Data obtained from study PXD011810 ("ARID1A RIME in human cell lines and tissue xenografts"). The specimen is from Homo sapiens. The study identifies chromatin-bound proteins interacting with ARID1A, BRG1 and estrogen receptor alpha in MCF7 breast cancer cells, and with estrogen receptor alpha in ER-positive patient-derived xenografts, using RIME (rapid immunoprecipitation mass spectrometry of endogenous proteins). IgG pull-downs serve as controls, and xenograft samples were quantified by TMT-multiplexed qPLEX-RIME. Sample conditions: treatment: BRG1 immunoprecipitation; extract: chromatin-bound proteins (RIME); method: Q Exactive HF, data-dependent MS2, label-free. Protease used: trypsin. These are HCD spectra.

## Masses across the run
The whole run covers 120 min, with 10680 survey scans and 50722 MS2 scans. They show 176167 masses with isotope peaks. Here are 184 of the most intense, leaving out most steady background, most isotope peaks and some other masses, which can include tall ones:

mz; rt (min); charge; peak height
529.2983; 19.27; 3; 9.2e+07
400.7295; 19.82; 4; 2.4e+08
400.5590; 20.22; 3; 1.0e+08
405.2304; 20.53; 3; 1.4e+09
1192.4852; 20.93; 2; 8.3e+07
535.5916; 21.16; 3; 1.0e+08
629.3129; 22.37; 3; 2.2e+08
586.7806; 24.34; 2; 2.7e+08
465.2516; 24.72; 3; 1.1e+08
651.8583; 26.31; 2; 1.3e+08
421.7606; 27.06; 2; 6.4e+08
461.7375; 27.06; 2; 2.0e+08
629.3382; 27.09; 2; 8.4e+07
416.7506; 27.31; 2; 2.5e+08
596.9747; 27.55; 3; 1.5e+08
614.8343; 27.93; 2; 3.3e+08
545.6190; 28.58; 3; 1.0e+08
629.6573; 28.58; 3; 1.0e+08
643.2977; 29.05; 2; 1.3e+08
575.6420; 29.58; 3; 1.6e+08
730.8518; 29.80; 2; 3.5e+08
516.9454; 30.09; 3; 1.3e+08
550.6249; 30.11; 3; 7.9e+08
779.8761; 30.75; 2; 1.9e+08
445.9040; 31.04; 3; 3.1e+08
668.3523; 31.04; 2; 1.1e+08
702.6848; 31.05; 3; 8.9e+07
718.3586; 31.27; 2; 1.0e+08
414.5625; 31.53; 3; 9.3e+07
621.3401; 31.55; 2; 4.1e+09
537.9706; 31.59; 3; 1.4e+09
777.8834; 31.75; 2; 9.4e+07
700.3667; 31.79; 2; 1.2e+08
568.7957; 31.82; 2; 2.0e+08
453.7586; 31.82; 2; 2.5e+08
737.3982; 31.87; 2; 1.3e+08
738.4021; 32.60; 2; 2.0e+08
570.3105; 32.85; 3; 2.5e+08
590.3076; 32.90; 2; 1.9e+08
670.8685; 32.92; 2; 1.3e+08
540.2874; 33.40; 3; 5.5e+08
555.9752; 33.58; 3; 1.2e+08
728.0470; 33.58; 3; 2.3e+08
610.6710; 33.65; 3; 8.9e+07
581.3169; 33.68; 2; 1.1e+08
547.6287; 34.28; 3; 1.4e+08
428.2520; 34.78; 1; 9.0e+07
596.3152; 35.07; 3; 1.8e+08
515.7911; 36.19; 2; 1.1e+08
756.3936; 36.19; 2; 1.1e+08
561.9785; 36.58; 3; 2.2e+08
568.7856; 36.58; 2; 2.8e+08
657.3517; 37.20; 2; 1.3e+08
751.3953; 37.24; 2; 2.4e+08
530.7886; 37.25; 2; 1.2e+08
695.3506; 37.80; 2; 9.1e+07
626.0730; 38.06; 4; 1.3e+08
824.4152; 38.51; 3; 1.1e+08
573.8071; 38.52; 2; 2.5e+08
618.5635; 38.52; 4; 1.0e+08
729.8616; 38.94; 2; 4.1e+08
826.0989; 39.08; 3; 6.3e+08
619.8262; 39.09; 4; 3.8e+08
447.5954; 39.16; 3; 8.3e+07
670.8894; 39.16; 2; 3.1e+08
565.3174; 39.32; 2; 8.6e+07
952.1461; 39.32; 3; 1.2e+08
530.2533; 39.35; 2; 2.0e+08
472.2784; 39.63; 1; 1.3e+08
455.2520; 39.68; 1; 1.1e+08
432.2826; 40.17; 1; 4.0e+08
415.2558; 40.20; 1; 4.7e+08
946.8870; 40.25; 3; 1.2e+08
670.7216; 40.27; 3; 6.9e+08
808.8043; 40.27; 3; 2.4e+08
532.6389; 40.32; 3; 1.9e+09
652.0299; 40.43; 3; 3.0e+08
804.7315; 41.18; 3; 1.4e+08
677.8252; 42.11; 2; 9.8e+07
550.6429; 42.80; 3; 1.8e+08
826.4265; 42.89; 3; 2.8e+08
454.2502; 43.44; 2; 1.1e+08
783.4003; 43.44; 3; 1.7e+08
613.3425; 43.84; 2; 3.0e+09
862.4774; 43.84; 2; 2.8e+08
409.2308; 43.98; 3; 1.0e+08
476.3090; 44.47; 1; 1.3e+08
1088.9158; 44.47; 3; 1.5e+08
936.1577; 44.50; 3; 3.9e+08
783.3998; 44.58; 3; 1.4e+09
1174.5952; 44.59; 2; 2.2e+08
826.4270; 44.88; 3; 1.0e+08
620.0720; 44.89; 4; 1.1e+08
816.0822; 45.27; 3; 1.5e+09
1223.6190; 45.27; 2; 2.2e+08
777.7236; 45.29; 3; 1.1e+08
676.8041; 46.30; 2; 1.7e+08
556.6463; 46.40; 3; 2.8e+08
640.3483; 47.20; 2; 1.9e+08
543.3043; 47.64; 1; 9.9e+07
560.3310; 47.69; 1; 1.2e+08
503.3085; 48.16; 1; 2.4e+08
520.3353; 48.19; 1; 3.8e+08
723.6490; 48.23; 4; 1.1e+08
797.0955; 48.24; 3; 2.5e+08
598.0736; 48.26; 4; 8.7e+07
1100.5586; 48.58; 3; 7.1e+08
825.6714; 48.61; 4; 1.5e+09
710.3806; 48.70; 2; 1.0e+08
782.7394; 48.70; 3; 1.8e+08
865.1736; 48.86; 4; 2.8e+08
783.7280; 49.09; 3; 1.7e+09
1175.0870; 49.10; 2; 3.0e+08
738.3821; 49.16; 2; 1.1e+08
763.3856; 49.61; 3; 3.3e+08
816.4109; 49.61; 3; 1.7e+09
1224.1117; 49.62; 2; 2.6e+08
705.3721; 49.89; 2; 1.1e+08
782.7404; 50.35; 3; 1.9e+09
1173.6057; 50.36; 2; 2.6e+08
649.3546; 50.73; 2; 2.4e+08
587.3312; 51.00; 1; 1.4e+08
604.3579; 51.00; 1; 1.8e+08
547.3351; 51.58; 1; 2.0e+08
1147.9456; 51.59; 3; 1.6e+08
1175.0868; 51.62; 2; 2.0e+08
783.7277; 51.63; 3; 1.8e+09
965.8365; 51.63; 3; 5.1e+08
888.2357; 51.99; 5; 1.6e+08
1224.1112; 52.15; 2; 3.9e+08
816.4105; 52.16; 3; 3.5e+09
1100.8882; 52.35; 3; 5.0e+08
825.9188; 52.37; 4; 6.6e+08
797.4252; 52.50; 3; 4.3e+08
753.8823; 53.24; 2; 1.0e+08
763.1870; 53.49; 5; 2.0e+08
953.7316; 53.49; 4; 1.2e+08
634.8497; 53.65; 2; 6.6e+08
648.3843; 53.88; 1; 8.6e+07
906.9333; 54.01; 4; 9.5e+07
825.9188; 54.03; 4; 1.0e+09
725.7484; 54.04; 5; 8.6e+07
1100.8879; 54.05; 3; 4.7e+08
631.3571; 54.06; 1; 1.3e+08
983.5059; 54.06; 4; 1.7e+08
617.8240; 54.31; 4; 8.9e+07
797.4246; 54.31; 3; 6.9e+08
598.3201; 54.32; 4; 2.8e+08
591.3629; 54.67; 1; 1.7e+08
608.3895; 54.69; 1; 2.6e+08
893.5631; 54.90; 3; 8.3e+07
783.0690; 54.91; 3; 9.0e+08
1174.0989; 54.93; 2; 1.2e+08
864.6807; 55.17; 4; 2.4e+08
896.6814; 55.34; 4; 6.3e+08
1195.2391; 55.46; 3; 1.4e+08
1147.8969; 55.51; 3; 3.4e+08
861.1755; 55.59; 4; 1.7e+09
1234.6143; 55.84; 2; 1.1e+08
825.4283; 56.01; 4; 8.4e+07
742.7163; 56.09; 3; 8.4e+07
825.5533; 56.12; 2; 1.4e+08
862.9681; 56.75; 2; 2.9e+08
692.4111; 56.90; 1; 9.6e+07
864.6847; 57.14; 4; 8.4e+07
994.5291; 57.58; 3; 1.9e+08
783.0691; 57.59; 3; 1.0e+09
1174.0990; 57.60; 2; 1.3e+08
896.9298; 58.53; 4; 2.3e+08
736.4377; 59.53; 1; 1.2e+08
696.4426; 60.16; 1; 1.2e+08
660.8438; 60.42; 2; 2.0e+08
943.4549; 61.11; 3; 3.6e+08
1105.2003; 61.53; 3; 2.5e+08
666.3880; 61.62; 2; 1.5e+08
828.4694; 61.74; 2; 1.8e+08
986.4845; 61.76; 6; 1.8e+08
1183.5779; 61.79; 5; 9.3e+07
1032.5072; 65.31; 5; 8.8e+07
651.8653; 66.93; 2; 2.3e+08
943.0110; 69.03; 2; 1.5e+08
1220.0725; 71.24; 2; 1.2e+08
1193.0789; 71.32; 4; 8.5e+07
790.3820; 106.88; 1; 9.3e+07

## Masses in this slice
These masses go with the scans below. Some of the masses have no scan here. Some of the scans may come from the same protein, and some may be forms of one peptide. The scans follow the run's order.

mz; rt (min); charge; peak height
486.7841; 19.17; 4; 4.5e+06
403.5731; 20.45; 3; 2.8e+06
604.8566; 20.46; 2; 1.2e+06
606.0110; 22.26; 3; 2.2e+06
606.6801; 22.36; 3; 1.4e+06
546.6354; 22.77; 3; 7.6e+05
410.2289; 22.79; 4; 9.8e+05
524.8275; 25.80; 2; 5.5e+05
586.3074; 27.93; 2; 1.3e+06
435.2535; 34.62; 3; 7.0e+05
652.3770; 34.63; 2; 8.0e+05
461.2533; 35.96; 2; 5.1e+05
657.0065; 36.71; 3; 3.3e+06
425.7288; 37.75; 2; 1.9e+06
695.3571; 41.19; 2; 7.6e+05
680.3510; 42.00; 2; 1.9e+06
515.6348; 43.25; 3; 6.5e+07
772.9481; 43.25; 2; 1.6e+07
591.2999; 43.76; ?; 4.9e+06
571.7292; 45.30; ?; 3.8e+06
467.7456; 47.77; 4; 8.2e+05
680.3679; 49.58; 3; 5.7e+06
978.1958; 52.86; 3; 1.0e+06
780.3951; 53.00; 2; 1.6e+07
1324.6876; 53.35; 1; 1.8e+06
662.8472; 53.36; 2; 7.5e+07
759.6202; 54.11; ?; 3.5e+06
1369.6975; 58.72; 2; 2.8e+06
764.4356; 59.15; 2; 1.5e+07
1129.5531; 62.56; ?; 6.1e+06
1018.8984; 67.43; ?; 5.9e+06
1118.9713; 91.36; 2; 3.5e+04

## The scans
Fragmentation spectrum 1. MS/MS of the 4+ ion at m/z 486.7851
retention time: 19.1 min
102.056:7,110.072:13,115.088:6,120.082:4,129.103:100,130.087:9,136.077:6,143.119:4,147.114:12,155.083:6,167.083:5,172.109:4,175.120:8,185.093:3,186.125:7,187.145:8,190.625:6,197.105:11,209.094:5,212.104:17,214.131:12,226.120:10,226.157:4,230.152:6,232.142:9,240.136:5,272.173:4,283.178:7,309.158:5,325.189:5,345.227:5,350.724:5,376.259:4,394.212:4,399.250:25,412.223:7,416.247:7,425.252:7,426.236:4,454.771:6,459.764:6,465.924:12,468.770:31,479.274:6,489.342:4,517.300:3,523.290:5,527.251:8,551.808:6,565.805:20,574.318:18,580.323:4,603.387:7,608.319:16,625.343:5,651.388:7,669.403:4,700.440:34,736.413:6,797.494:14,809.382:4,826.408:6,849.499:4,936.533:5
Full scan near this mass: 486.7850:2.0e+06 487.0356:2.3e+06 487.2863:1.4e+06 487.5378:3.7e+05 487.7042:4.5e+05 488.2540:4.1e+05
Labelled peaks:
m/z 102.056: immonium E
m/z 129.103: y1-H2O
m/z 130.087: y1-NH3
m/z 147.114: y1
m/z 167.083: int. SP-H2O
m/z 185.093: int. SP
m/z 197.105: b2-NH3
m/z 212.104: int. PN
m/z 214.131: b2
m/z 230.152: int. TK
m/z 309.158: int. PNP
m/z 325.189: int. PNL
m/z 350.724: y6^2
m/z 376.259: y3
m/z 399.250: y7^2
m/z 412.223: int. LSPN
m/z 416.247: b8-H2O^2
m/z 425.252: b8^2
m/z 426.236: int. PAEK
m/z 459.764: b9-H2O^2
m/z 468.770: b9^2
m/z 479.274: b5
m/z 489.342: y4
m/z 517.300: b10^2
m/z 523.290: int. PPAEK
m/z 565.805: b11-NH3^2
m/z 574.318: b11^2
m/z 580.323: a6
m/z 603.387: y5
m/z 608.319: b6
m/z 651.388: int. PPNLTK
m/z 700.440: y6
m/z 736.413: b7
m/z 797.494: y7
m/z 849.499: b8
m/z 936.533: b9
Putative IDs:
* GRPPAEKLSPNPPNLTKK [high, 99%]

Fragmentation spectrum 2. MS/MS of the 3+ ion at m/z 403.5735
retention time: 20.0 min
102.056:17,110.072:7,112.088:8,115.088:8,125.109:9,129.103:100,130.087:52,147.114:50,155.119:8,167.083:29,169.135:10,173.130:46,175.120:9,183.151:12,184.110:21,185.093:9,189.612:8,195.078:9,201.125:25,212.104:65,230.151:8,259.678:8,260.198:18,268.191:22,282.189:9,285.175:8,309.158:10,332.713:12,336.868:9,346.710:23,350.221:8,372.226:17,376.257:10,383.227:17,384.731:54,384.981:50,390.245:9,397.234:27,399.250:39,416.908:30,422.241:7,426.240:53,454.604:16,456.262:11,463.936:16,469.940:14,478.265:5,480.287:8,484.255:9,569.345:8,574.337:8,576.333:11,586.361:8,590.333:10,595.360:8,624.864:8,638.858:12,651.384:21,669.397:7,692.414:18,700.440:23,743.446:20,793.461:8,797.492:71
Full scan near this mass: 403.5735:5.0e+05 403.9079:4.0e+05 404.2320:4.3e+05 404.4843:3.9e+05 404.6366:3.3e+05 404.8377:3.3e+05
Relative to scan 1, the neutral mass is about 735.41 Da lighter. Recurring here: that scan's y1, y3, y6, y7 and y7^2. Moved by the same mass: scan 1's b9 to 201.125 (b2 here).
Labelled peaks:
m/z 129.103: y1-H2O
m/z 130.087: y1-NH3
m/z 147.114: y1
m/z 173.130: a2
m/z 201.125: b2
m/z 309.158: int. PNP
m/z 336.868: y9^3
m/z 376.257: y3
m/z 390.245: y7-H2O^2
m/z 399.250: y7^2
m/z 422.241: int. PPNL
m/z 426.240: int. PNLT
m/z 586.361: y5-NH3
m/z 651.384: int. PPNLTK
m/z 700.440: y6
m/z 797.492: y7
Putative IDs:
* LSPNPPNLTKK [high, 99%]

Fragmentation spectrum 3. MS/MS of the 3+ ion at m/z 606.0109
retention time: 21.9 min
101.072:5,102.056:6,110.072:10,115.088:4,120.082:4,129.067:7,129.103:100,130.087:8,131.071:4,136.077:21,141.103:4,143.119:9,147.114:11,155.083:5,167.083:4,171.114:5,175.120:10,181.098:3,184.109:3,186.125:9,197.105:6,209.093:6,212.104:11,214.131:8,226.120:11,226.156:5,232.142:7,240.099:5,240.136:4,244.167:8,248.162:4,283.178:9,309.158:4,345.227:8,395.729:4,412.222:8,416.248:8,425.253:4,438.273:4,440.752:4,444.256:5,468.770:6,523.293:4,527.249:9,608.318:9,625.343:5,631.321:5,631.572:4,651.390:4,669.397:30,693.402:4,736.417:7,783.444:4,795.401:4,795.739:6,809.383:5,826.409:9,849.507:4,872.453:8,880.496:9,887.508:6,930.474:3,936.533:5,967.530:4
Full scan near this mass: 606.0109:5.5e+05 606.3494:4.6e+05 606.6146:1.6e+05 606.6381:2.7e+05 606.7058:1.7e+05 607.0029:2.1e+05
Relative to scan 1, the neutral mass is about 128.10 Da lighter. Shared peaks include that scan's b2, b6, b7, b8, b8^2, b9, b9^2 and y1. Moved by the same mass: that scan's y3 to 248.162 (y2 here), y7 to 669.397 (y6 here).
Labelled peaks:
m/z 102.056: immonium E
m/z 129.103: y1-H2O
m/z 130.087: y1-NH3
m/z 147.114: y1
m/z 197.105: b2-NH3
m/z 214.131: b2
m/z 248.162: y2
m/z 309.158: int. PNP
m/z 412.222: int. LSPN
m/z 416.248: b8-H2O^2
m/z 425.253: b8^2
m/z 440.752: y8^2
m/z 468.770: b9^2
m/z 523.293: int. PPAEK
m/z 608.318: b6
m/z 651.390: y6-H2O
m/z 669.397: y6
m/z 736.417: b7
m/z 783.444: y7
m/z 849.507: b8
m/z 880.496: y8
m/z 936.533: b9
m/z 967.530: y9
Putative IDs:
* GRPPAEKLSPNPPNLTK [high, 99%]

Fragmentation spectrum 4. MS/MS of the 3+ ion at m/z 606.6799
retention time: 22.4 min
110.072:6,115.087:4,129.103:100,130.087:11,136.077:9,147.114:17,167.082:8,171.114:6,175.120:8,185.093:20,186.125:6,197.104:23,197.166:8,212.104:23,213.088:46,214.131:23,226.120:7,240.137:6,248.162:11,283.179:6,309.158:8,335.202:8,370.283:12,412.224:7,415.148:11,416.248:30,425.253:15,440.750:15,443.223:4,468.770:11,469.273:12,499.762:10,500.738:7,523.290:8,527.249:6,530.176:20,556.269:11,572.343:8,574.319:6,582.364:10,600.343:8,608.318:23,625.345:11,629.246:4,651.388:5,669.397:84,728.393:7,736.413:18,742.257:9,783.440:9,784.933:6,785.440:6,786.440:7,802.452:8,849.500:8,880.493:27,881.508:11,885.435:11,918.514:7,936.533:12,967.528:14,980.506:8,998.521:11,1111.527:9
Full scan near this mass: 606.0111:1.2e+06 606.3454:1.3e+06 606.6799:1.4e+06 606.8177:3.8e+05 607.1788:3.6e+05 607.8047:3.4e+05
Labelled peaks:
m/z 129.103: y1-H2O
m/z 130.087: y1-NH3
m/z 147.114: y1
m/z 167.082: int. SP-H2O
m/z 185.093: int. SP
m/z 197.104: b2-NH3
m/z 212.104: int. PN
m/z 214.131: b2
m/z 248.162: y2
m/z 309.158: int. PNP
m/z 335.202: y6^2
m/z 412.224: int. LSPN
m/z 416.248: b8-H2O^2
m/z 425.253: b8^2
m/z 440.750: y8^2
m/z 468.770: b9^2
m/z 469.273: b9^2 13C
m/z 523.290: int. PPAEK
m/z 572.343: y5
m/z 574.319: b11^2
m/z 608.318: b6
m/z 651.388: y6-H2O
m/z 669.397: y6
m/z 728.393: b14^2
m/z 736.413: b7
m/z 783.440: y7
m/z 784.933: b15^2
m/z 785.440: b15^2 13C
m/z 849.500: b8
m/z 880.493: y8
m/z 918.514: b9-H2O
m/z 936.533: b9
m/z 967.528: y9
Putative IDs:
* GRPPAEKLSPNPPNLTK via the M+2 peak [high, 99%]

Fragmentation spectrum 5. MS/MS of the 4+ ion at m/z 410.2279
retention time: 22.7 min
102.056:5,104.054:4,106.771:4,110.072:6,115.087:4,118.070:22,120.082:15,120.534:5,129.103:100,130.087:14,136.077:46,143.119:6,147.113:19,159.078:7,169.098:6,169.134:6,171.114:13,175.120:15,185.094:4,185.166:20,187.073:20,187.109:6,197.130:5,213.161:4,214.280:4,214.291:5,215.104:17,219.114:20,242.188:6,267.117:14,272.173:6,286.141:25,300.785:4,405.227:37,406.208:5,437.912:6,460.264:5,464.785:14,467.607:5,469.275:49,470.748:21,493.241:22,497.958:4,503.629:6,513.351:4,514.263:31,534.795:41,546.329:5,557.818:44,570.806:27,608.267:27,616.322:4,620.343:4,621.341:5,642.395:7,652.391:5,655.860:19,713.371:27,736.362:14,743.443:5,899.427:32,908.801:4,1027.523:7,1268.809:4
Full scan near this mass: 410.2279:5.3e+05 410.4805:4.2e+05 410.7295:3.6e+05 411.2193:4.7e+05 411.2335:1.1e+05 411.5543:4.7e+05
Labelled peaks:
m/z 136.077: immonium Y
m/z 175.120: y1
m/z 185.166: a2
m/z 213.161: b2
m/z 286.141: int. VDA
m/z 406.208: y4
m/z 493.241: y5
m/z 514.263: y9^2
m/z 570.806: y10^2
m/z 608.267: y6
m/z 620.343: y11^2
m/z 655.860: y12^2
m/z 713.371: y13^2
m/z 736.362: y7
m/z 899.427: y8
m/z 1027.523: y9
Putative IDs:
* IVDAVIKYKDSSSGR [high, 99%]

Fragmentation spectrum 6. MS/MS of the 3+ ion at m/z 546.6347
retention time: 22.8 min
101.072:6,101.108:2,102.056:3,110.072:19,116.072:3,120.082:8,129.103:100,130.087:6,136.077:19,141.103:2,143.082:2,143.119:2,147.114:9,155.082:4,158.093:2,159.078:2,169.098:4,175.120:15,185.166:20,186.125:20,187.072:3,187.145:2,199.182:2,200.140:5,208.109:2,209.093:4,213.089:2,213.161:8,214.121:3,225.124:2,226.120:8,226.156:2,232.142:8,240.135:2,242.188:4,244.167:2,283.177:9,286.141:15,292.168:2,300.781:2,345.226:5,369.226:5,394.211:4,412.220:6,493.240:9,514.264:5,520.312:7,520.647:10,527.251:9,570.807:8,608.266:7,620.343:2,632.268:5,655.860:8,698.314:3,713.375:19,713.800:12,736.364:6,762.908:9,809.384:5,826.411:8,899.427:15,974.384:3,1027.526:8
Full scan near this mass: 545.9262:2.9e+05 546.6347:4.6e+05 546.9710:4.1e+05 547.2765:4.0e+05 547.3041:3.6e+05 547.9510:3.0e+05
The same neutral mass as scan 5, in a different charge state and at about the same time. The peaks in common include that scan's y7, y8, y9, y9^2, y10^2, y11^2, y12^2 and y13^2.
Labelled peaks:
m/z 101.108: immonium K
m/z 136.077: immonium Y
m/z 158.093: y1-NH3
m/z 175.120: y1
m/z 185.166: a2
m/z 213.161: b2
m/z 232.142: y2
m/z 286.141: int. VDA
m/z 493.240: y5
m/z 514.264: y9^2
m/z 570.807: y10^2
m/z 608.266: y6
m/z 620.343: y11^2
m/z 655.860: y12^2
m/z 713.375: y13^2
m/z 736.364: y7
m/z 762.908: y14^2
m/z 899.427: y8
m/z 1027.526: y9
Putative IDs:
* IVDAVIKYKDSSSGR [high, 99%]

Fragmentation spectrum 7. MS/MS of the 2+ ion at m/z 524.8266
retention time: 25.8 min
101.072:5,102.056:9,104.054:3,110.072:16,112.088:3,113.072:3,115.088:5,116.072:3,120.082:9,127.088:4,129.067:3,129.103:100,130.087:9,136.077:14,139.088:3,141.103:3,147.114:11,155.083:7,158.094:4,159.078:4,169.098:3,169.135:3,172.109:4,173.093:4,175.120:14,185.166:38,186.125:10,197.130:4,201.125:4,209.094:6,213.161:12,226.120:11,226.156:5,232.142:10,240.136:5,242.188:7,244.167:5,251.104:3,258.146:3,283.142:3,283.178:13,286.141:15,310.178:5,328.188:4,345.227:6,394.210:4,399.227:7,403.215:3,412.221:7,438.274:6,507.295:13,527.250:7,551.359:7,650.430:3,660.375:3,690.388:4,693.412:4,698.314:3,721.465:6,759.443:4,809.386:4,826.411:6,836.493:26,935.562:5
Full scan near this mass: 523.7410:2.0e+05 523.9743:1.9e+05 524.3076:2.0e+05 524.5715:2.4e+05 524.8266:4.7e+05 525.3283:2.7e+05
Compared with scan 6, this peptide measures about 589.24 Da lighter. Shared peaks include scan 6's b2. Shifted by that mass: scan 6's y8 to 310.178 (y2 here), y9 to 438.274 (y3 here).
Labelled peaks:
m/z 129.103: y1-H2O
m/z 130.087: y1-NH3
m/z 136.077: immonium Y
m/z 147.114: y1
m/z 185.166: a2
m/z 213.161: b2
m/z 286.141: int. VDA
m/z 310.178: y2
m/z 328.188: b3
m/z 399.227: b4
m/z 438.274: y3
m/z 551.359: y4
m/z 650.430: y5
m/z 721.465: y6
m/z 836.493: y7
m/z 935.562: y8
Putative IDs:
* IVDAVIKYK [high, 99%]

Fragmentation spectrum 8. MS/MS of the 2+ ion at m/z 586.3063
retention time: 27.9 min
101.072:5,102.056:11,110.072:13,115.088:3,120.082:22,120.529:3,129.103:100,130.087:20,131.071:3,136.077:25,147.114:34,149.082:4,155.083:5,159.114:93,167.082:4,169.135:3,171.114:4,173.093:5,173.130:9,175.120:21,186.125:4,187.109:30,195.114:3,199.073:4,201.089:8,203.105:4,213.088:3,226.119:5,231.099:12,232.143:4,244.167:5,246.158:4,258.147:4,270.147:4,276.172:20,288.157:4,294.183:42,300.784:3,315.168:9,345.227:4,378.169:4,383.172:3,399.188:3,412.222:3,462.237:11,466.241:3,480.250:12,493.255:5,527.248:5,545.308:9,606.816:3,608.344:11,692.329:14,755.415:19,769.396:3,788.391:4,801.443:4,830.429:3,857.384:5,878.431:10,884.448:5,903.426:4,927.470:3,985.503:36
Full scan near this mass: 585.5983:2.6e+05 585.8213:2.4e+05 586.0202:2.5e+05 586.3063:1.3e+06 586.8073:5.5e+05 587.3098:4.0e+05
Labelled peaks:
m/z 102.056: immonium E
m/z 120.082: immonium F
m/z 129.103: y1-H2O
m/z 130.087: y1-NH3
m/z 147.114: y1
m/z 159.114: a2
m/z 187.109: b2
m/z 203.105: int. TE-CO
m/z 213.088: int. TE-H2O
m/z 231.099: int. TE
m/z 270.147: b3-H2O
m/z 276.172: y2-H2O
m/z 288.157: b3
m/z 294.183: y2
m/z 315.168: int. KAD
m/z 378.169: int. TEF
m/z 399.188: b4-H2O
m/z 462.237: y4-H2O
m/z 480.250: y4
m/z 493.255: y8^2
m/z 608.344: y5
m/z 755.415: y6
m/z 878.431: b8
m/z 884.448: y7
m/z 985.503: y8
Putative IDs:
* SVTEFKADFK [high, 99%]

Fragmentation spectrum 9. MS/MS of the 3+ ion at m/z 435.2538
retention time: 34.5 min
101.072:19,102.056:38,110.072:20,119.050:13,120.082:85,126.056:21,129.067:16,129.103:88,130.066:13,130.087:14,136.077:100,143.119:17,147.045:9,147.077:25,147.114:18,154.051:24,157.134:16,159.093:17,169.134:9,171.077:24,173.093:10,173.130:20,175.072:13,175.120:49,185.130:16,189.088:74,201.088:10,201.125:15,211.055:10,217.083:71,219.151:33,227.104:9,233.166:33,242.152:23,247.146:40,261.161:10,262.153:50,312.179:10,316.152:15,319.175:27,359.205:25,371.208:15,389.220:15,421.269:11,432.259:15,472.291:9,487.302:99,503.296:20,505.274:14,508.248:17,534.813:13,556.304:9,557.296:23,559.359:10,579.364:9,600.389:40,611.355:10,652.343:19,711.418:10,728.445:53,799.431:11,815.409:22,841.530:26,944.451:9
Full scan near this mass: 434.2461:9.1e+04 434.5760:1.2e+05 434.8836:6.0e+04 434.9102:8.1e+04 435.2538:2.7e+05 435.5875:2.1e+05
Labelled peaks:
m/z 101.072: immonium Q
m/z 102.056: immonium E
m/z 120.082: immonium F
m/z 129.103: y1-H2O
m/z 130.087: y1-NH3
m/z 147.114: y1
m/z 189.088: a2
m/z 217.083: b2
m/z 316.152: b3
m/z 389.220: int. FIQ
m/z 421.269: y7^2
m/z 487.302: y4
m/z 600.389: y5
m/z 711.418: y6-NH3
m/z 728.445: y6
m/z 841.530: y7
Putative IDs:
* SEVFIQLPSRK [high, 99%]

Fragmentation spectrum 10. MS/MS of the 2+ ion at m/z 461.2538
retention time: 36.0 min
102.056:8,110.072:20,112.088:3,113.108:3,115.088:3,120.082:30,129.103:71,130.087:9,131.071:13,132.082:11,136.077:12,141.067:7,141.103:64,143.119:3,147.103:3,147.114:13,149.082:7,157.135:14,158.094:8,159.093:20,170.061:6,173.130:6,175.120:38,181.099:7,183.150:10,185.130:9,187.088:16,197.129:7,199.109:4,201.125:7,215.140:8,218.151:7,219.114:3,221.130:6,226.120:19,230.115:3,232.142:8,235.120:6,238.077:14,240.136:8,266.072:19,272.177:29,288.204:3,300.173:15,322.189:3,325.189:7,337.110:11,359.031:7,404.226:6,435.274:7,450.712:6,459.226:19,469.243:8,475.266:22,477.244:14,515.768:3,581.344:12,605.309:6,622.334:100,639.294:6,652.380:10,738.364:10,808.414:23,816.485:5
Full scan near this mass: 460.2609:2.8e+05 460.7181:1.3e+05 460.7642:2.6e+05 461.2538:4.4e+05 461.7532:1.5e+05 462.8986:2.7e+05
Labelled peaks:
m/z 112.088: immonium R-NH3
m/z 120.082: immonium F
m/z 158.094: y1-NH3
m/z 159.093: immonium W
m/z 175.120: y1
m/z 272.177: a2
m/z 300.173: b2
m/z 404.226: y3
m/z 475.266: y4
m/z 605.309: y5-NH3
m/z 622.334: y5
m/z 808.414: y6
Putative IDs:
* IWFATQR [high, 98%]

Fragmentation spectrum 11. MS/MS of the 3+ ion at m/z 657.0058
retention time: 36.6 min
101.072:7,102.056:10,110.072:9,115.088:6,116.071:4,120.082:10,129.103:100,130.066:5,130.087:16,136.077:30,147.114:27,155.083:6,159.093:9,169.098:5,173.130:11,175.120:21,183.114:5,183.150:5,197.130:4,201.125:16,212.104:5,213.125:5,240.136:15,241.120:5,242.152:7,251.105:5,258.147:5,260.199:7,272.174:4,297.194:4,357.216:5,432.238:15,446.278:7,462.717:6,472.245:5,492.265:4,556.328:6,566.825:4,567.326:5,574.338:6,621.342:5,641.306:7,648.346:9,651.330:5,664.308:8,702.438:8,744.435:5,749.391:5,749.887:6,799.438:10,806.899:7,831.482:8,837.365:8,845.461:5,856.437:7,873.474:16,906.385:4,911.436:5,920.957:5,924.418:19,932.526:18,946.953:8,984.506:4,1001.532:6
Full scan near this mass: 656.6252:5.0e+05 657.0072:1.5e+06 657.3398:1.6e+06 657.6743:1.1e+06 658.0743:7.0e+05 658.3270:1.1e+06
Labelled peaks:
m/z 101.072: immonium Q
m/z 102.056: immonium E
m/z 129.103: y1-H2O
m/z 130.087: y1-NH3
m/z 136.077: immonium Y
m/z 147.114: y1
m/z 159.093: immonium W
m/z 240.136: b2-H2O
m/z 241.120: b2-NH3
m/z 258.147: b2
m/z 260.199: y2
m/z 357.216: b3
m/z 446.278: y3
m/z 472.245: b4
m/z 556.328: y4-H2O
m/z 566.825: y9^2
m/z 567.326: y9^2 13C
m/z 574.338: y4
m/z 651.330: prec-NH3^3
m/z 702.438: y5
m/z 749.391: y12^2
m/z 749.887: y12^2 13C
m/z 806.899: y13^2
m/z 831.482: y6
m/z 837.365: b7
m/z 856.437: y14^2
m/z 906.385: b8-H2O
m/z 920.957: y15^2
m/z 932.526: y7
Putative IDs:
* KEVDYSDSLTEKQWLK [high, 99%]

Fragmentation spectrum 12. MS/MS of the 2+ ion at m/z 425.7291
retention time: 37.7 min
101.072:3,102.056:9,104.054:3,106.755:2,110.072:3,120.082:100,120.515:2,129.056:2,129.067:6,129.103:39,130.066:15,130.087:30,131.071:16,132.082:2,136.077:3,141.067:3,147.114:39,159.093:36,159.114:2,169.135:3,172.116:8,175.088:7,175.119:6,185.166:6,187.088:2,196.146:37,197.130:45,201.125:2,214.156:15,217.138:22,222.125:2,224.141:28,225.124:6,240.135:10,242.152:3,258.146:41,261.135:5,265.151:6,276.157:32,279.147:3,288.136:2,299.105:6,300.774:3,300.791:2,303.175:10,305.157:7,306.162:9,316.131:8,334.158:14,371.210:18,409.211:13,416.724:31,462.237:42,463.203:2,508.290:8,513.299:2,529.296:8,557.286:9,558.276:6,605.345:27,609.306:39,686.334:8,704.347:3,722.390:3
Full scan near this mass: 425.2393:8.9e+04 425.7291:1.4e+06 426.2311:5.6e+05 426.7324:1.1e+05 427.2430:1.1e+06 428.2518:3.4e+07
Labelled peaks:
m/z 101.072: a1
m/z 120.082: immonium F
m/z 129.103: y1-H2O
m/z 130.087: y1-NH3
m/z 147.114: y1
m/z 214.156: a2
m/z 224.141: b2-H2O
m/z 225.124: b2-NH3
m/z 242.152: b2
m/z 305.157: y5^2
m/z 316.131: int. NNS
m/z 371.210: b3-H2O
m/z 416.724: prec-H2O^2
m/z 462.237: y4
m/z 609.306: y5
m/z 686.334: b6-H2O
m/z 704.347: b6
m/z 722.390: y6
Putative IDs:
* QIFNNSK [fairly high, 90%]

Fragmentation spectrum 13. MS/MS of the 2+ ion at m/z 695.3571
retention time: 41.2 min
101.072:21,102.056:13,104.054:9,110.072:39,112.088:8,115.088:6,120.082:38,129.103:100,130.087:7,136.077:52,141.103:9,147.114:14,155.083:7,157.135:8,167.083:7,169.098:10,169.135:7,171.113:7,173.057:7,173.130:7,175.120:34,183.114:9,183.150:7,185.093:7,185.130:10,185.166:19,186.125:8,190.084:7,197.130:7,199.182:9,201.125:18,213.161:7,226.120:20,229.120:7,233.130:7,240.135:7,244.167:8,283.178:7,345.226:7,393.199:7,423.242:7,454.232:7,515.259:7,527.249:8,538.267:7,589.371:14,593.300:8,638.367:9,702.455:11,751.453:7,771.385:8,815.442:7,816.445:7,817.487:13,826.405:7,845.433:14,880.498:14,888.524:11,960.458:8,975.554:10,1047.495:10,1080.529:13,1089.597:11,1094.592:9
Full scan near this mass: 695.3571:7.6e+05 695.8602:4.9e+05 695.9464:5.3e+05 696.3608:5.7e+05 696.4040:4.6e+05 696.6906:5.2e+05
Labelled peaks:
m/z 101.072: immonium Q
m/z 112.088: immonium R-NH3
m/z 173.057: b2
m/z 175.120: y1
m/z 589.371: y5
m/z 702.455: y6
m/z 817.487: y7
m/z 888.524: y8
m/z 975.554: y9
m/z 1089.597: y10
Putative IDs:
* DGQNSADISITLR [fairly high, 90%]

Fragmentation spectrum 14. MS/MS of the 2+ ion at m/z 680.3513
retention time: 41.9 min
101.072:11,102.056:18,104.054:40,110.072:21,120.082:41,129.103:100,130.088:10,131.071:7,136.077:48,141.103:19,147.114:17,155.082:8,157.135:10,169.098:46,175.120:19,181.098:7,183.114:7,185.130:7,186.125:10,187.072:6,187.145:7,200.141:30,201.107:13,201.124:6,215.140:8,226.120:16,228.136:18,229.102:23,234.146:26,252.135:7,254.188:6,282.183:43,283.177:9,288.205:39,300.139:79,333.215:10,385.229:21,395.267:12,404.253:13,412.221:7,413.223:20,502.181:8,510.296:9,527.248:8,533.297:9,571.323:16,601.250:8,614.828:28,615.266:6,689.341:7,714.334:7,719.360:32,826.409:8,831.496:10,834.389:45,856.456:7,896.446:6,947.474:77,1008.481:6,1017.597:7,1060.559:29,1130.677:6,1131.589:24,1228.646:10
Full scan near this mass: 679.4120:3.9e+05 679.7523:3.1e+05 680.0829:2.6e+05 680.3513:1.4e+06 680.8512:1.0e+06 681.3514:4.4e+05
Labelled peaks:
m/z 102.056: immonium E
m/z 104.054: immonium M
m/z 129.103: y1-H2O
m/z 130.088: y1-NH3
m/z 141.103: int. PA-CO
m/z 147.114: y1
m/z 157.135: int. AI-CO
m/z 169.098: int. PA
m/z 185.130: int. AI
m/z 187.072: int. GE
m/z 201.107: a2
m/z 229.102: b2
m/z 234.146: y2
m/z 282.183: int. PAI
m/z 300.139: b3
m/z 333.215: y3
m/z 385.229: a4
m/z 395.267: int. PAIL
m/z 404.253: y4
m/z 413.223: b4
m/z 510.296: int. PAILD
m/z 533.297: y5
m/z 614.828: y12^2
m/z 719.360: y7
m/z 834.389: y8
m/z 947.474: y9
m/z 1060.559: y10
m/z 1131.589: y11
m/z 1228.646: y12
Putative IDs:
* MPAILDGEEAVSK [high, 99%]

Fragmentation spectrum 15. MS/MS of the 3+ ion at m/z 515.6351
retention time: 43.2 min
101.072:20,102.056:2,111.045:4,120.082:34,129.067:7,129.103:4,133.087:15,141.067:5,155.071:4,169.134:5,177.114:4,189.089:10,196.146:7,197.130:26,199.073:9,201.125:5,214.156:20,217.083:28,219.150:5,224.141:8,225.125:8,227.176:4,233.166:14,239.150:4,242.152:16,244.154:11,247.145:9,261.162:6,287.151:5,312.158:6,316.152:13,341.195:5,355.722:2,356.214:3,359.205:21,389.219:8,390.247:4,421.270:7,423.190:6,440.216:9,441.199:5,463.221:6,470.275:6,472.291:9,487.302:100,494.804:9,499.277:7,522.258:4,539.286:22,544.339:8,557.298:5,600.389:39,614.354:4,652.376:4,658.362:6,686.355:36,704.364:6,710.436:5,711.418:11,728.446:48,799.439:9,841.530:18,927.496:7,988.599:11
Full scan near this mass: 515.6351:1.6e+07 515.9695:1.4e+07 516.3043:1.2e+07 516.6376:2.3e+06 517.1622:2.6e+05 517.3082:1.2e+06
Against scan 9, the neutral mass is about 241.14 Da heavier. Shared peaks include that scan's y4, y5, y6, y7 and y7^2. Moved by the same mass: that scan's b3 to 557.298 (b5 here).
Labelled peaks:
m/z 101.072: a1
m/z 102.056: immonium E
m/z 120.082: immonium F
m/z 129.103: y1-H2O
m/z 189.089: int. SE-CO
m/z 199.073: int. SE-H2O
m/z 201.125: int. LS
m/z 214.156: a2
m/z 217.083: int. SE
m/z 219.150: int. VF-CO
m/z 224.141: b2-H2O
m/z 225.125: b2-NH3
m/z 233.166: int. FI-CO
m/z 242.152: b2
m/z 244.154: y4^2
m/z 247.145: int. VF
m/z 261.162: int. FI
m/z 312.158: b3-NH3
m/z 316.152: int. SEV
m/z 341.195: int. PSR
m/z 355.722: y6-H2O^2
m/z 356.214: y6-NH3^2
m/z 389.219: int. FIQ
m/z 390.247: y3
m/z 421.270: y7^2
m/z 440.216: b4-H2O
m/z 441.199: b4-NH3
m/z 463.221: int. SEVF
m/z 470.275: y4-NH3
m/z 487.302: y4
m/z 494.804: y8^2
m/z 539.286: b5-H2O
m/z 544.339: y9^2
m/z 557.298: b5
m/z 600.389: y5
m/z 652.376: y11^2
m/z 686.355: b6-H2O
m/z 704.364: b6
m/z 710.436: y6-H2O
m/z 711.418: y6-NH3
m/z 728.446: y6
m/z 799.439: b7-H2O
m/z 841.530: y7
m/z 927.496: b8-H2O
m/z 988.599: y8
Putative IDs:
* QLSEVFIQLPSRK [high, 99%]

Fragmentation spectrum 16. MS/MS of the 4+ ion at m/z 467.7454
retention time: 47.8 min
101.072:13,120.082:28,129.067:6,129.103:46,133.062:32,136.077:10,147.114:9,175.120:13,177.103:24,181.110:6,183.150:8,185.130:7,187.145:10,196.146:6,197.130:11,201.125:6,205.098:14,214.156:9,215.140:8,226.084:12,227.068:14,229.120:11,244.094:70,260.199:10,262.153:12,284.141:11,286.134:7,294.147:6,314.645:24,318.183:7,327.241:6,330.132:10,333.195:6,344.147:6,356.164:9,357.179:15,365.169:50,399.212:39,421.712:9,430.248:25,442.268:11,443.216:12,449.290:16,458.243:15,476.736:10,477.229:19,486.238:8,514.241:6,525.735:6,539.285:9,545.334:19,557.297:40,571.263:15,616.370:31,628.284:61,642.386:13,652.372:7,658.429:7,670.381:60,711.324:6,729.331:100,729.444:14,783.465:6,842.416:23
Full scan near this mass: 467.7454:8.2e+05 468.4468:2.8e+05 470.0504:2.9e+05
Labelled peaks:
m/z 101.072: immonium Q
m/z 175.120: y1
m/z 187.145: int. IT-CO
m/z 197.130: int. IT-H2O
m/z 201.125: int. DL-CO
m/z 215.140: int. IT
m/z 229.120: int. DL
m/z 244.094: int. DQ
m/z 262.153: y2
m/z 286.134: y5^2
m/z 314.645: y6^2
m/z 327.241: b3
m/z 330.132: int. VDD
m/z 344.147: int. DDL
m/z 356.164: y7-H2O^2
m/z 357.179: int. LDQ
m/z 365.169: y7^2
m/z 399.212: y3
m/z 421.712: y8^2
m/z 442.268: b4
m/z 443.216: int. VDDL
m/z 476.736: y9-H2O^2
m/z 477.229: y9-NH3^2
m/z 514.241: y4
m/z 539.285: b5-H2O
m/z 557.297: b5
m/z 571.263: y5
m/z 628.284: y6
m/z 642.386: a6
m/z 652.372: b6-H2O
m/z 670.381: b6
m/z 711.324: y7-H2O
m/z 729.331: y7
m/z 783.465: b7
m/z 842.416: y8
Putative IDs:
* KVVDDLLDQITGGDHSR [high, 99%]

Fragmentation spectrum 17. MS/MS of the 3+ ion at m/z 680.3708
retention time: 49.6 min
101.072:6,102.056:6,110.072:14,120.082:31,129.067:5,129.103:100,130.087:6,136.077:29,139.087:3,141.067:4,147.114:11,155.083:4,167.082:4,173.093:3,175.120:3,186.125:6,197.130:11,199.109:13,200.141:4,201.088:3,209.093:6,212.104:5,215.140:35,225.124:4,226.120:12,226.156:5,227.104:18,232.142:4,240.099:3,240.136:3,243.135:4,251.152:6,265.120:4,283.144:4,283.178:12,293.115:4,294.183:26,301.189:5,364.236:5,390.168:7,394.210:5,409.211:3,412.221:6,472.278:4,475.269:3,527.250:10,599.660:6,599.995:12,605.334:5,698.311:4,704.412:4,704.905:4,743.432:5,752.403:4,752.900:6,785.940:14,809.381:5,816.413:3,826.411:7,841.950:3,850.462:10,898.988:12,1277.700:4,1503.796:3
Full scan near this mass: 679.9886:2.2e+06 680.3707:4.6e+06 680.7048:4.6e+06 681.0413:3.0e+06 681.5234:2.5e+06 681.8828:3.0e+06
Labelled peaks:
m/z 102.056: a1
m/z 120.082: immonium F
m/z 129.103: y1-H2O
m/z 130.087: y1-NH3
m/z 136.077: immonium Y
m/z 147.114: y1
m/z 215.140: a2
m/z 225.124: b2-H2O
m/z 243.135: b2
m/z 294.183: y2
m/z 390.168: int. PEY
m/z 409.211: y3
m/z 599.660: y14^3
m/z 599.995: y14^3 13C
m/z 605.334: y5
m/z 704.412: y11^2
m/z 785.940: y12^2
m/z 841.950: y13-NH3^2
m/z 850.462: y13^2
m/z 898.988: y14^2
Putative IDs:
* ELPEYYELIRKPVDFK [high, 99%]

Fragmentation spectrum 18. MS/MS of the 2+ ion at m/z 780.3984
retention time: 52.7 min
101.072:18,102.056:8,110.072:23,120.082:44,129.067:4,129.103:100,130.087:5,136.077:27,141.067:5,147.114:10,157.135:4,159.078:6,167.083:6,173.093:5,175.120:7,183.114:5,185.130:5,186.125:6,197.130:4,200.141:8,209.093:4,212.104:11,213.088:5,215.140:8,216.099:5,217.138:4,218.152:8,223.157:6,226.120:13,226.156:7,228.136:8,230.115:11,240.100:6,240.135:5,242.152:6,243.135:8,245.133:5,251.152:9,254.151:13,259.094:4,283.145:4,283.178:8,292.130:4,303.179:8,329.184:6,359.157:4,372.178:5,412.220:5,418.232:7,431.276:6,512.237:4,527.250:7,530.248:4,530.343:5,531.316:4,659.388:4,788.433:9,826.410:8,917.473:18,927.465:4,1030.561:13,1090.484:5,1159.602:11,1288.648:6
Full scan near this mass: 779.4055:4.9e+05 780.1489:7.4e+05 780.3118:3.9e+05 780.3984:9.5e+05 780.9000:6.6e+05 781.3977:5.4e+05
Labelled peaks:
m/z 101.072: immonium Q
m/z 102.056: immonium E
m/z 129.103: y1-H2O
m/z 130.087: y1-NH3
m/z 141.067: b2-H2O
m/z 147.114: y1
m/z 159.078: b2
m/z 254.151: b3-H2O
m/z 431.276: y3
m/z 512.237: b5-H2O
m/z 530.248: b5
m/z 530.343: y4
m/z 659.388: y5
m/z 788.433: y6
m/z 917.473: y7
m/z 1030.561: y8
m/z 1159.602: y9
m/z 1288.648: y10
Putative IDs:
* GTLEEIEEEVRQK [high, 99%]

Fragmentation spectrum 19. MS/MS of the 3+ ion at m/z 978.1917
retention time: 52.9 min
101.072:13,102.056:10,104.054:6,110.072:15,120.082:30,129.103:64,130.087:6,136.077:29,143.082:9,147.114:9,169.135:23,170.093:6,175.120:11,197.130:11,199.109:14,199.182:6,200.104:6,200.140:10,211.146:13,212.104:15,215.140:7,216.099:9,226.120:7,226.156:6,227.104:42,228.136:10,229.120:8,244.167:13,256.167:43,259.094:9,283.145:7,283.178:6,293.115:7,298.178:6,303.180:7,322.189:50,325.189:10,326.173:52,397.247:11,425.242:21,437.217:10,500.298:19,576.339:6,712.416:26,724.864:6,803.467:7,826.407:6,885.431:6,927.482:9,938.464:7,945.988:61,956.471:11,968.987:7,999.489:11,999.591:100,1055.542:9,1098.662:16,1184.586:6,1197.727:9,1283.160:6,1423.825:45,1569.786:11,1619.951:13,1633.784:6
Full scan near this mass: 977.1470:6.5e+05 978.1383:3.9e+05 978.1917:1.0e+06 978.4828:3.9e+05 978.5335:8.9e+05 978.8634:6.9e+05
Labelled peaks:
m/z 101.072: immonium Q
m/z 102.056: immonium E
m/z 129.103: y1-H2O
m/z 130.087: y1-NH3
m/z 143.082: b2
m/z 147.114: y1
m/z 256.167: b3
m/z 325.189: int. PVQ
m/z 326.173: int. EPV
m/z 425.242: int. VPEV
m/z 500.298: y9^2
m/z 576.339: y5
m/z 712.416: y13^2
m/z 803.467: y7
m/z 885.431: b9
m/z 938.464: b10-H2O
m/z 956.471: b10
m/z 999.591: y9
m/z 1055.542: b11
m/z 1098.662: y10
m/z 1184.586: b12
m/z 1197.727: y11
m/z 1423.825: y13
m/z 1619.951: y15
Putative IDs:
* AALLGNEDTAVEEPVPEVVPVQVETAKK [high, 99%]

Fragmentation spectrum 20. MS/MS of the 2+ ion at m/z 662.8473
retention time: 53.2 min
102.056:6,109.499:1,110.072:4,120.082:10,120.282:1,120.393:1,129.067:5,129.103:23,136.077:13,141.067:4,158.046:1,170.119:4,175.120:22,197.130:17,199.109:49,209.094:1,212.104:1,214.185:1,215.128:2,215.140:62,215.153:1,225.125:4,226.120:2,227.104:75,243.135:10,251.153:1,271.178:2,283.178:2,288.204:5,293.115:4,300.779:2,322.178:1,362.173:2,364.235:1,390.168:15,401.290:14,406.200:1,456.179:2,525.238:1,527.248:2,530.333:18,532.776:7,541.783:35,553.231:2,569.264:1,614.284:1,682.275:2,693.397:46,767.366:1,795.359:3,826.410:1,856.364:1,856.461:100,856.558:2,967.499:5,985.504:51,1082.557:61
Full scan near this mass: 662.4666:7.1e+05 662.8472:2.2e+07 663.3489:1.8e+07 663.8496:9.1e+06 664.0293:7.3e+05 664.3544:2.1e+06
Labelled peaks:
m/z 102.056: a1
m/z 136.077: immonium Y
m/z 175.120: y1
m/z 199.109: int. PE-CO
m/z 209.094: int. PE-H2O
m/z 215.140: a2
m/z 225.125: b2-H2O
m/z 227.104: int. PE
m/z 243.135: b2
m/z 271.178: y2-NH3
m/z 288.204: y2
m/z 293.115: int. EY
m/z 322.178: b3-H2O
m/z 390.168: int. PEY
m/z 401.290: y3
m/z 406.200: int. YEL
m/z 456.179: int. EYY
m/z 530.333: y4
m/z 532.776: y8-H2O^2
m/z 541.783: y8^2
m/z 553.231: int. PEYY
m/z 569.264: int. YYEL
m/z 614.284: b5-H2O
m/z 682.275: int. PEYYE
m/z 693.397: y5
m/z 767.366: a6
m/z 795.359: b6
m/z 856.461: y6
m/z 967.499: y7-H2O
m/z 985.504: y7
m/z 1082.557: y8
Putative IDs:
* ELPEYYELIR [high, 99%]

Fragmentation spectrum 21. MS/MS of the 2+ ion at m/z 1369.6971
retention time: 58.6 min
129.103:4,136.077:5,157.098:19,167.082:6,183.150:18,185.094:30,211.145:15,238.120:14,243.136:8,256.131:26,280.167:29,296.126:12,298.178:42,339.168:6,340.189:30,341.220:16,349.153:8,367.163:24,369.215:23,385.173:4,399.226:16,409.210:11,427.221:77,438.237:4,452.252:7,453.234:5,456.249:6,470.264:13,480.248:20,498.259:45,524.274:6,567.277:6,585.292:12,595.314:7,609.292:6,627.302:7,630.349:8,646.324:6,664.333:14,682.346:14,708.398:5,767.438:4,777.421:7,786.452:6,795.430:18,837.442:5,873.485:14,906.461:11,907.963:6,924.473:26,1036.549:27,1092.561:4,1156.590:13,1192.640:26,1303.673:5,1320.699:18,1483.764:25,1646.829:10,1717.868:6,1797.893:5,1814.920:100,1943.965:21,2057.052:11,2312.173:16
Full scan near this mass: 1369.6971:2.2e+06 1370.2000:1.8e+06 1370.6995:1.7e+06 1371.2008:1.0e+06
Labelled peaks:
m/z 136.077: immonium Y
m/z 157.098: a2
m/z 167.082: b2-H2O
m/z 183.150: int. PI-CO
m/z 185.094: b2
m/z 211.145: int. PI
m/z 238.120: int. PSA-H2O
m/z 243.136: int. IE
m/z 256.131: int. PSA
m/z 280.167: b3-H2O
m/z 298.178: b3
m/z 340.189: int. PIE
m/z 349.153: int. YQG
m/z 369.215: int. PSAL
m/z 385.173: int. EPSA
m/z 399.226: a4
m/z 409.210: b4-H2O
m/z 427.221: b4
m/z 498.259: int. PSALE
m/z 524.274: b5
m/z 595.314: int. PIEPSA
m/z 630.349: y6
m/z 664.333: b7-H2O
m/z 682.346: b7
m/z 767.438: a8
m/z 777.421: b8-H2O
m/z 786.452: y7
m/z 795.430: b8
m/z 873.485: y8
m/z 906.461: b9-H2O
m/z 907.963: y16^2
m/z 924.473: b9
m/z 1036.549: y9
m/z 1092.561: b11
m/z 1156.590: y21^2
m/z 1192.640: y11
m/z 1303.673: y12-NH3
m/z 1320.699: y12
m/z 1483.764: y13
m/z 1646.829: y14
m/z 1717.868: y15
m/z 1797.893: y16-NH3
m/z 1814.920: y16
m/z 1943.965: y17
m/z 2057.052: y18
m/z 2312.173: y21
Putative IDs:
* SPIEPSALEPAYYQGVYSRPVLNTS [high, 99%]

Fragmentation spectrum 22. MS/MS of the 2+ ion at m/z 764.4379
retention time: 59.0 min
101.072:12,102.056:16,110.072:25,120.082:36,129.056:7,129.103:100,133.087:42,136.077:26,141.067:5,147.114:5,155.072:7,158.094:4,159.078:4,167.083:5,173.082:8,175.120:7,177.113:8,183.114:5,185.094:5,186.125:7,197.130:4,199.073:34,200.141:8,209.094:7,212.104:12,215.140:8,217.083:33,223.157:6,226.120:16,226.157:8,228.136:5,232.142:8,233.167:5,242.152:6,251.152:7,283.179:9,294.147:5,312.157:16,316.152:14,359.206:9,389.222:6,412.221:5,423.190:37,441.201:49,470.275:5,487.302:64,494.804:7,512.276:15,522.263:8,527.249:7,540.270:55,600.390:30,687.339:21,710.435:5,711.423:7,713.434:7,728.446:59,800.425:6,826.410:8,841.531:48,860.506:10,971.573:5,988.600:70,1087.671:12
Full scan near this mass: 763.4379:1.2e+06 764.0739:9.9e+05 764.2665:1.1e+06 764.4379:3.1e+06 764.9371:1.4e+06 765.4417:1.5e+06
Compared with scan 15, this peptide measures about 17.02 Da lighter. Recurring here: scan 15's y4, y5, y6, y7, y8 and y8^2. Moved by the same mass: scan 15's b5 to 540.270, b6 to 687.339.
Labelled peaks:
m/z 101.072: immonium Q
m/z 102.056: immonium E
m/z 120.082: immonium F
m/z 129.103: y1-H2O
m/z 147.114: y1
m/z 167.083: int. PS-H2O
m/z 185.094: int. PS
m/z 197.130: a2
m/z 199.073: int. SE-H2O
m/z 217.083: int. SE
m/z 242.152: int. IQ
m/z 294.147: b3-H2O
m/z 312.157: b3
m/z 316.152: int. SEV
m/z 389.222: int. FIQ
m/z 423.190: b4-H2O
m/z 441.201: b4
m/z 470.275: y4-NH3
m/z 487.302: y4
m/z 494.804: y8^2
m/z 512.276: a5
m/z 522.263: b5-H2O
m/z 540.270: b5
m/z 600.390: y5
m/z 687.339: b6
m/z 710.435: y6-H2O
m/z 711.423: y6-NH3
m/z 728.446: y6
m/z 800.425: b7
m/z 841.531: y7
m/z 971.573: y8-NH3
m/z 988.600: y8
m/z 1087.671: y9
Putative IDs:
* (pyro)-QLSEVFIQLPSRK [high, 99%]

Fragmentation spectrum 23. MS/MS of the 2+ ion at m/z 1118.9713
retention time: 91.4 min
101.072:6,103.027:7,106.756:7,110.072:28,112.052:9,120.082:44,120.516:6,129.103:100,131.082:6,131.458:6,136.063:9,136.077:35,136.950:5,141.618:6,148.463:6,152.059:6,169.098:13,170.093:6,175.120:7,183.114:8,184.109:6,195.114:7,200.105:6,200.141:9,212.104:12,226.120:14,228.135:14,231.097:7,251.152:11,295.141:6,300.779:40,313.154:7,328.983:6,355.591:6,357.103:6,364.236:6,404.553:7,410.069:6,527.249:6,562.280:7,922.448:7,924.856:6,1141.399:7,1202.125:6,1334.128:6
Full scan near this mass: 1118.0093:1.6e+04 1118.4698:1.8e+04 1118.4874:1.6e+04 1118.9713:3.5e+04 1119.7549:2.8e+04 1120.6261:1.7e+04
Labelled peaks: none
Putative IDs: no peptide assigned

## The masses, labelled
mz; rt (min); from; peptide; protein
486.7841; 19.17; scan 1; GRPPAEKLSPNPPNLTKK; SMARCA4
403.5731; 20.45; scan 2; LSPNPPNLTKK; SMARCA4
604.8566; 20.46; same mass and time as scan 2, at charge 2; LSPNPPNLTKK; SMARCA4
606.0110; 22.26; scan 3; GRPPAEKLSPNPPNLTK; SMARCA4
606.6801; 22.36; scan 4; GRPPAEKLSPNPPNLTK via the M+2 peak; SMARCA4
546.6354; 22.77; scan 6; IVDAVIKYKDSSSGR; SMARCA4
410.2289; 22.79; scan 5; IVDAVIKYKDSSSGR; SMARCA4
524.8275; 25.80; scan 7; IVDAVIKYK; SMARCA4
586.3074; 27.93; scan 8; SVTEFKADFK; BRD9
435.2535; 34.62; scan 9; SEVFIQLPSRK; SMARCA4 (or a close relative)
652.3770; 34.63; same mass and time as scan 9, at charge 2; SEVFIQLPSRK; SMARCA4 (or a close relative)
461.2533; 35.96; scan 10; IWFATQR; ZHX2
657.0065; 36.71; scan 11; KEVDYSDSLTEKQWLK; SMARCA4
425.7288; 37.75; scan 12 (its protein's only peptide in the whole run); QIFNNSK; BRWD3 (rests on one peptide)
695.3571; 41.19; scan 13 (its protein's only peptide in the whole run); DGQNSADISITLR; SMC6 (rests on one peptide)
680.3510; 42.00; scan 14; MPAILDGEEAVSK; HMCES
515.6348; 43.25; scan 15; QLSEVFIQLPSRK; SMARCA4 (or a close relative)
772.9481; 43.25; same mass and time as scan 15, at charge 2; QLSEVFIQLPSRK; SMARCA4 (or a close relative)
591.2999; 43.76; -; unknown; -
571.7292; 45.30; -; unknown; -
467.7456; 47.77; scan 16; KVVDDLLDQITGGDHSR; BRD9
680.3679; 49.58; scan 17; ELPEYYELIRKPVDFK; SMARCA4 (or a close relative)
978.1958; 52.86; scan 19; AALLGNEDTAVEEPVPEVVPVQVETAKK; BRD9
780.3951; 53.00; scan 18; GTLEEIEEEVRQK; SMARCA4
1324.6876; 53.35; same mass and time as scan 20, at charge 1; ELPEYYELIR; SMARCA4 (or a close relative)
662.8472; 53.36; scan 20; ELPEYYELIR; SMARCA4 (or a close relative)
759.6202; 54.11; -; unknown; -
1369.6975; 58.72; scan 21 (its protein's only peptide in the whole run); SPIEPSALEPAYYQGVYSRPVLNTS; FOXA1 (rests on one peptide)
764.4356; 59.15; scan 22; (pyro)-QLSEVFIQLPSRK; SMARCA4 (or a close relative)
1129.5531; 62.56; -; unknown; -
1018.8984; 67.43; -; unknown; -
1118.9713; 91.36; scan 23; unknown; -

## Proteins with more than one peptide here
- Scans 1, 2, 3, 4, 5, 6, 7, 9, 11, 15, 17, 18, 20 and 22: 11 peptides of SWI/SNF-related matrix-associated actin-dependent regulator of chromatin subfamily A member 4 (SMARCA4, P51532). These scans cover residues 1375-1390, 1395-1407, 1444-1461 and 1465-1508 of its 1647 residues. 4 of the peptides could also come from a close relative.
- Scans 8, 16 and 19: 3 peptides of Bromodomain-containing protein 9 (BRD9, Q9H8M2). These scans cover residues 197-206, 241-268 and 438-454 of its 597 residues.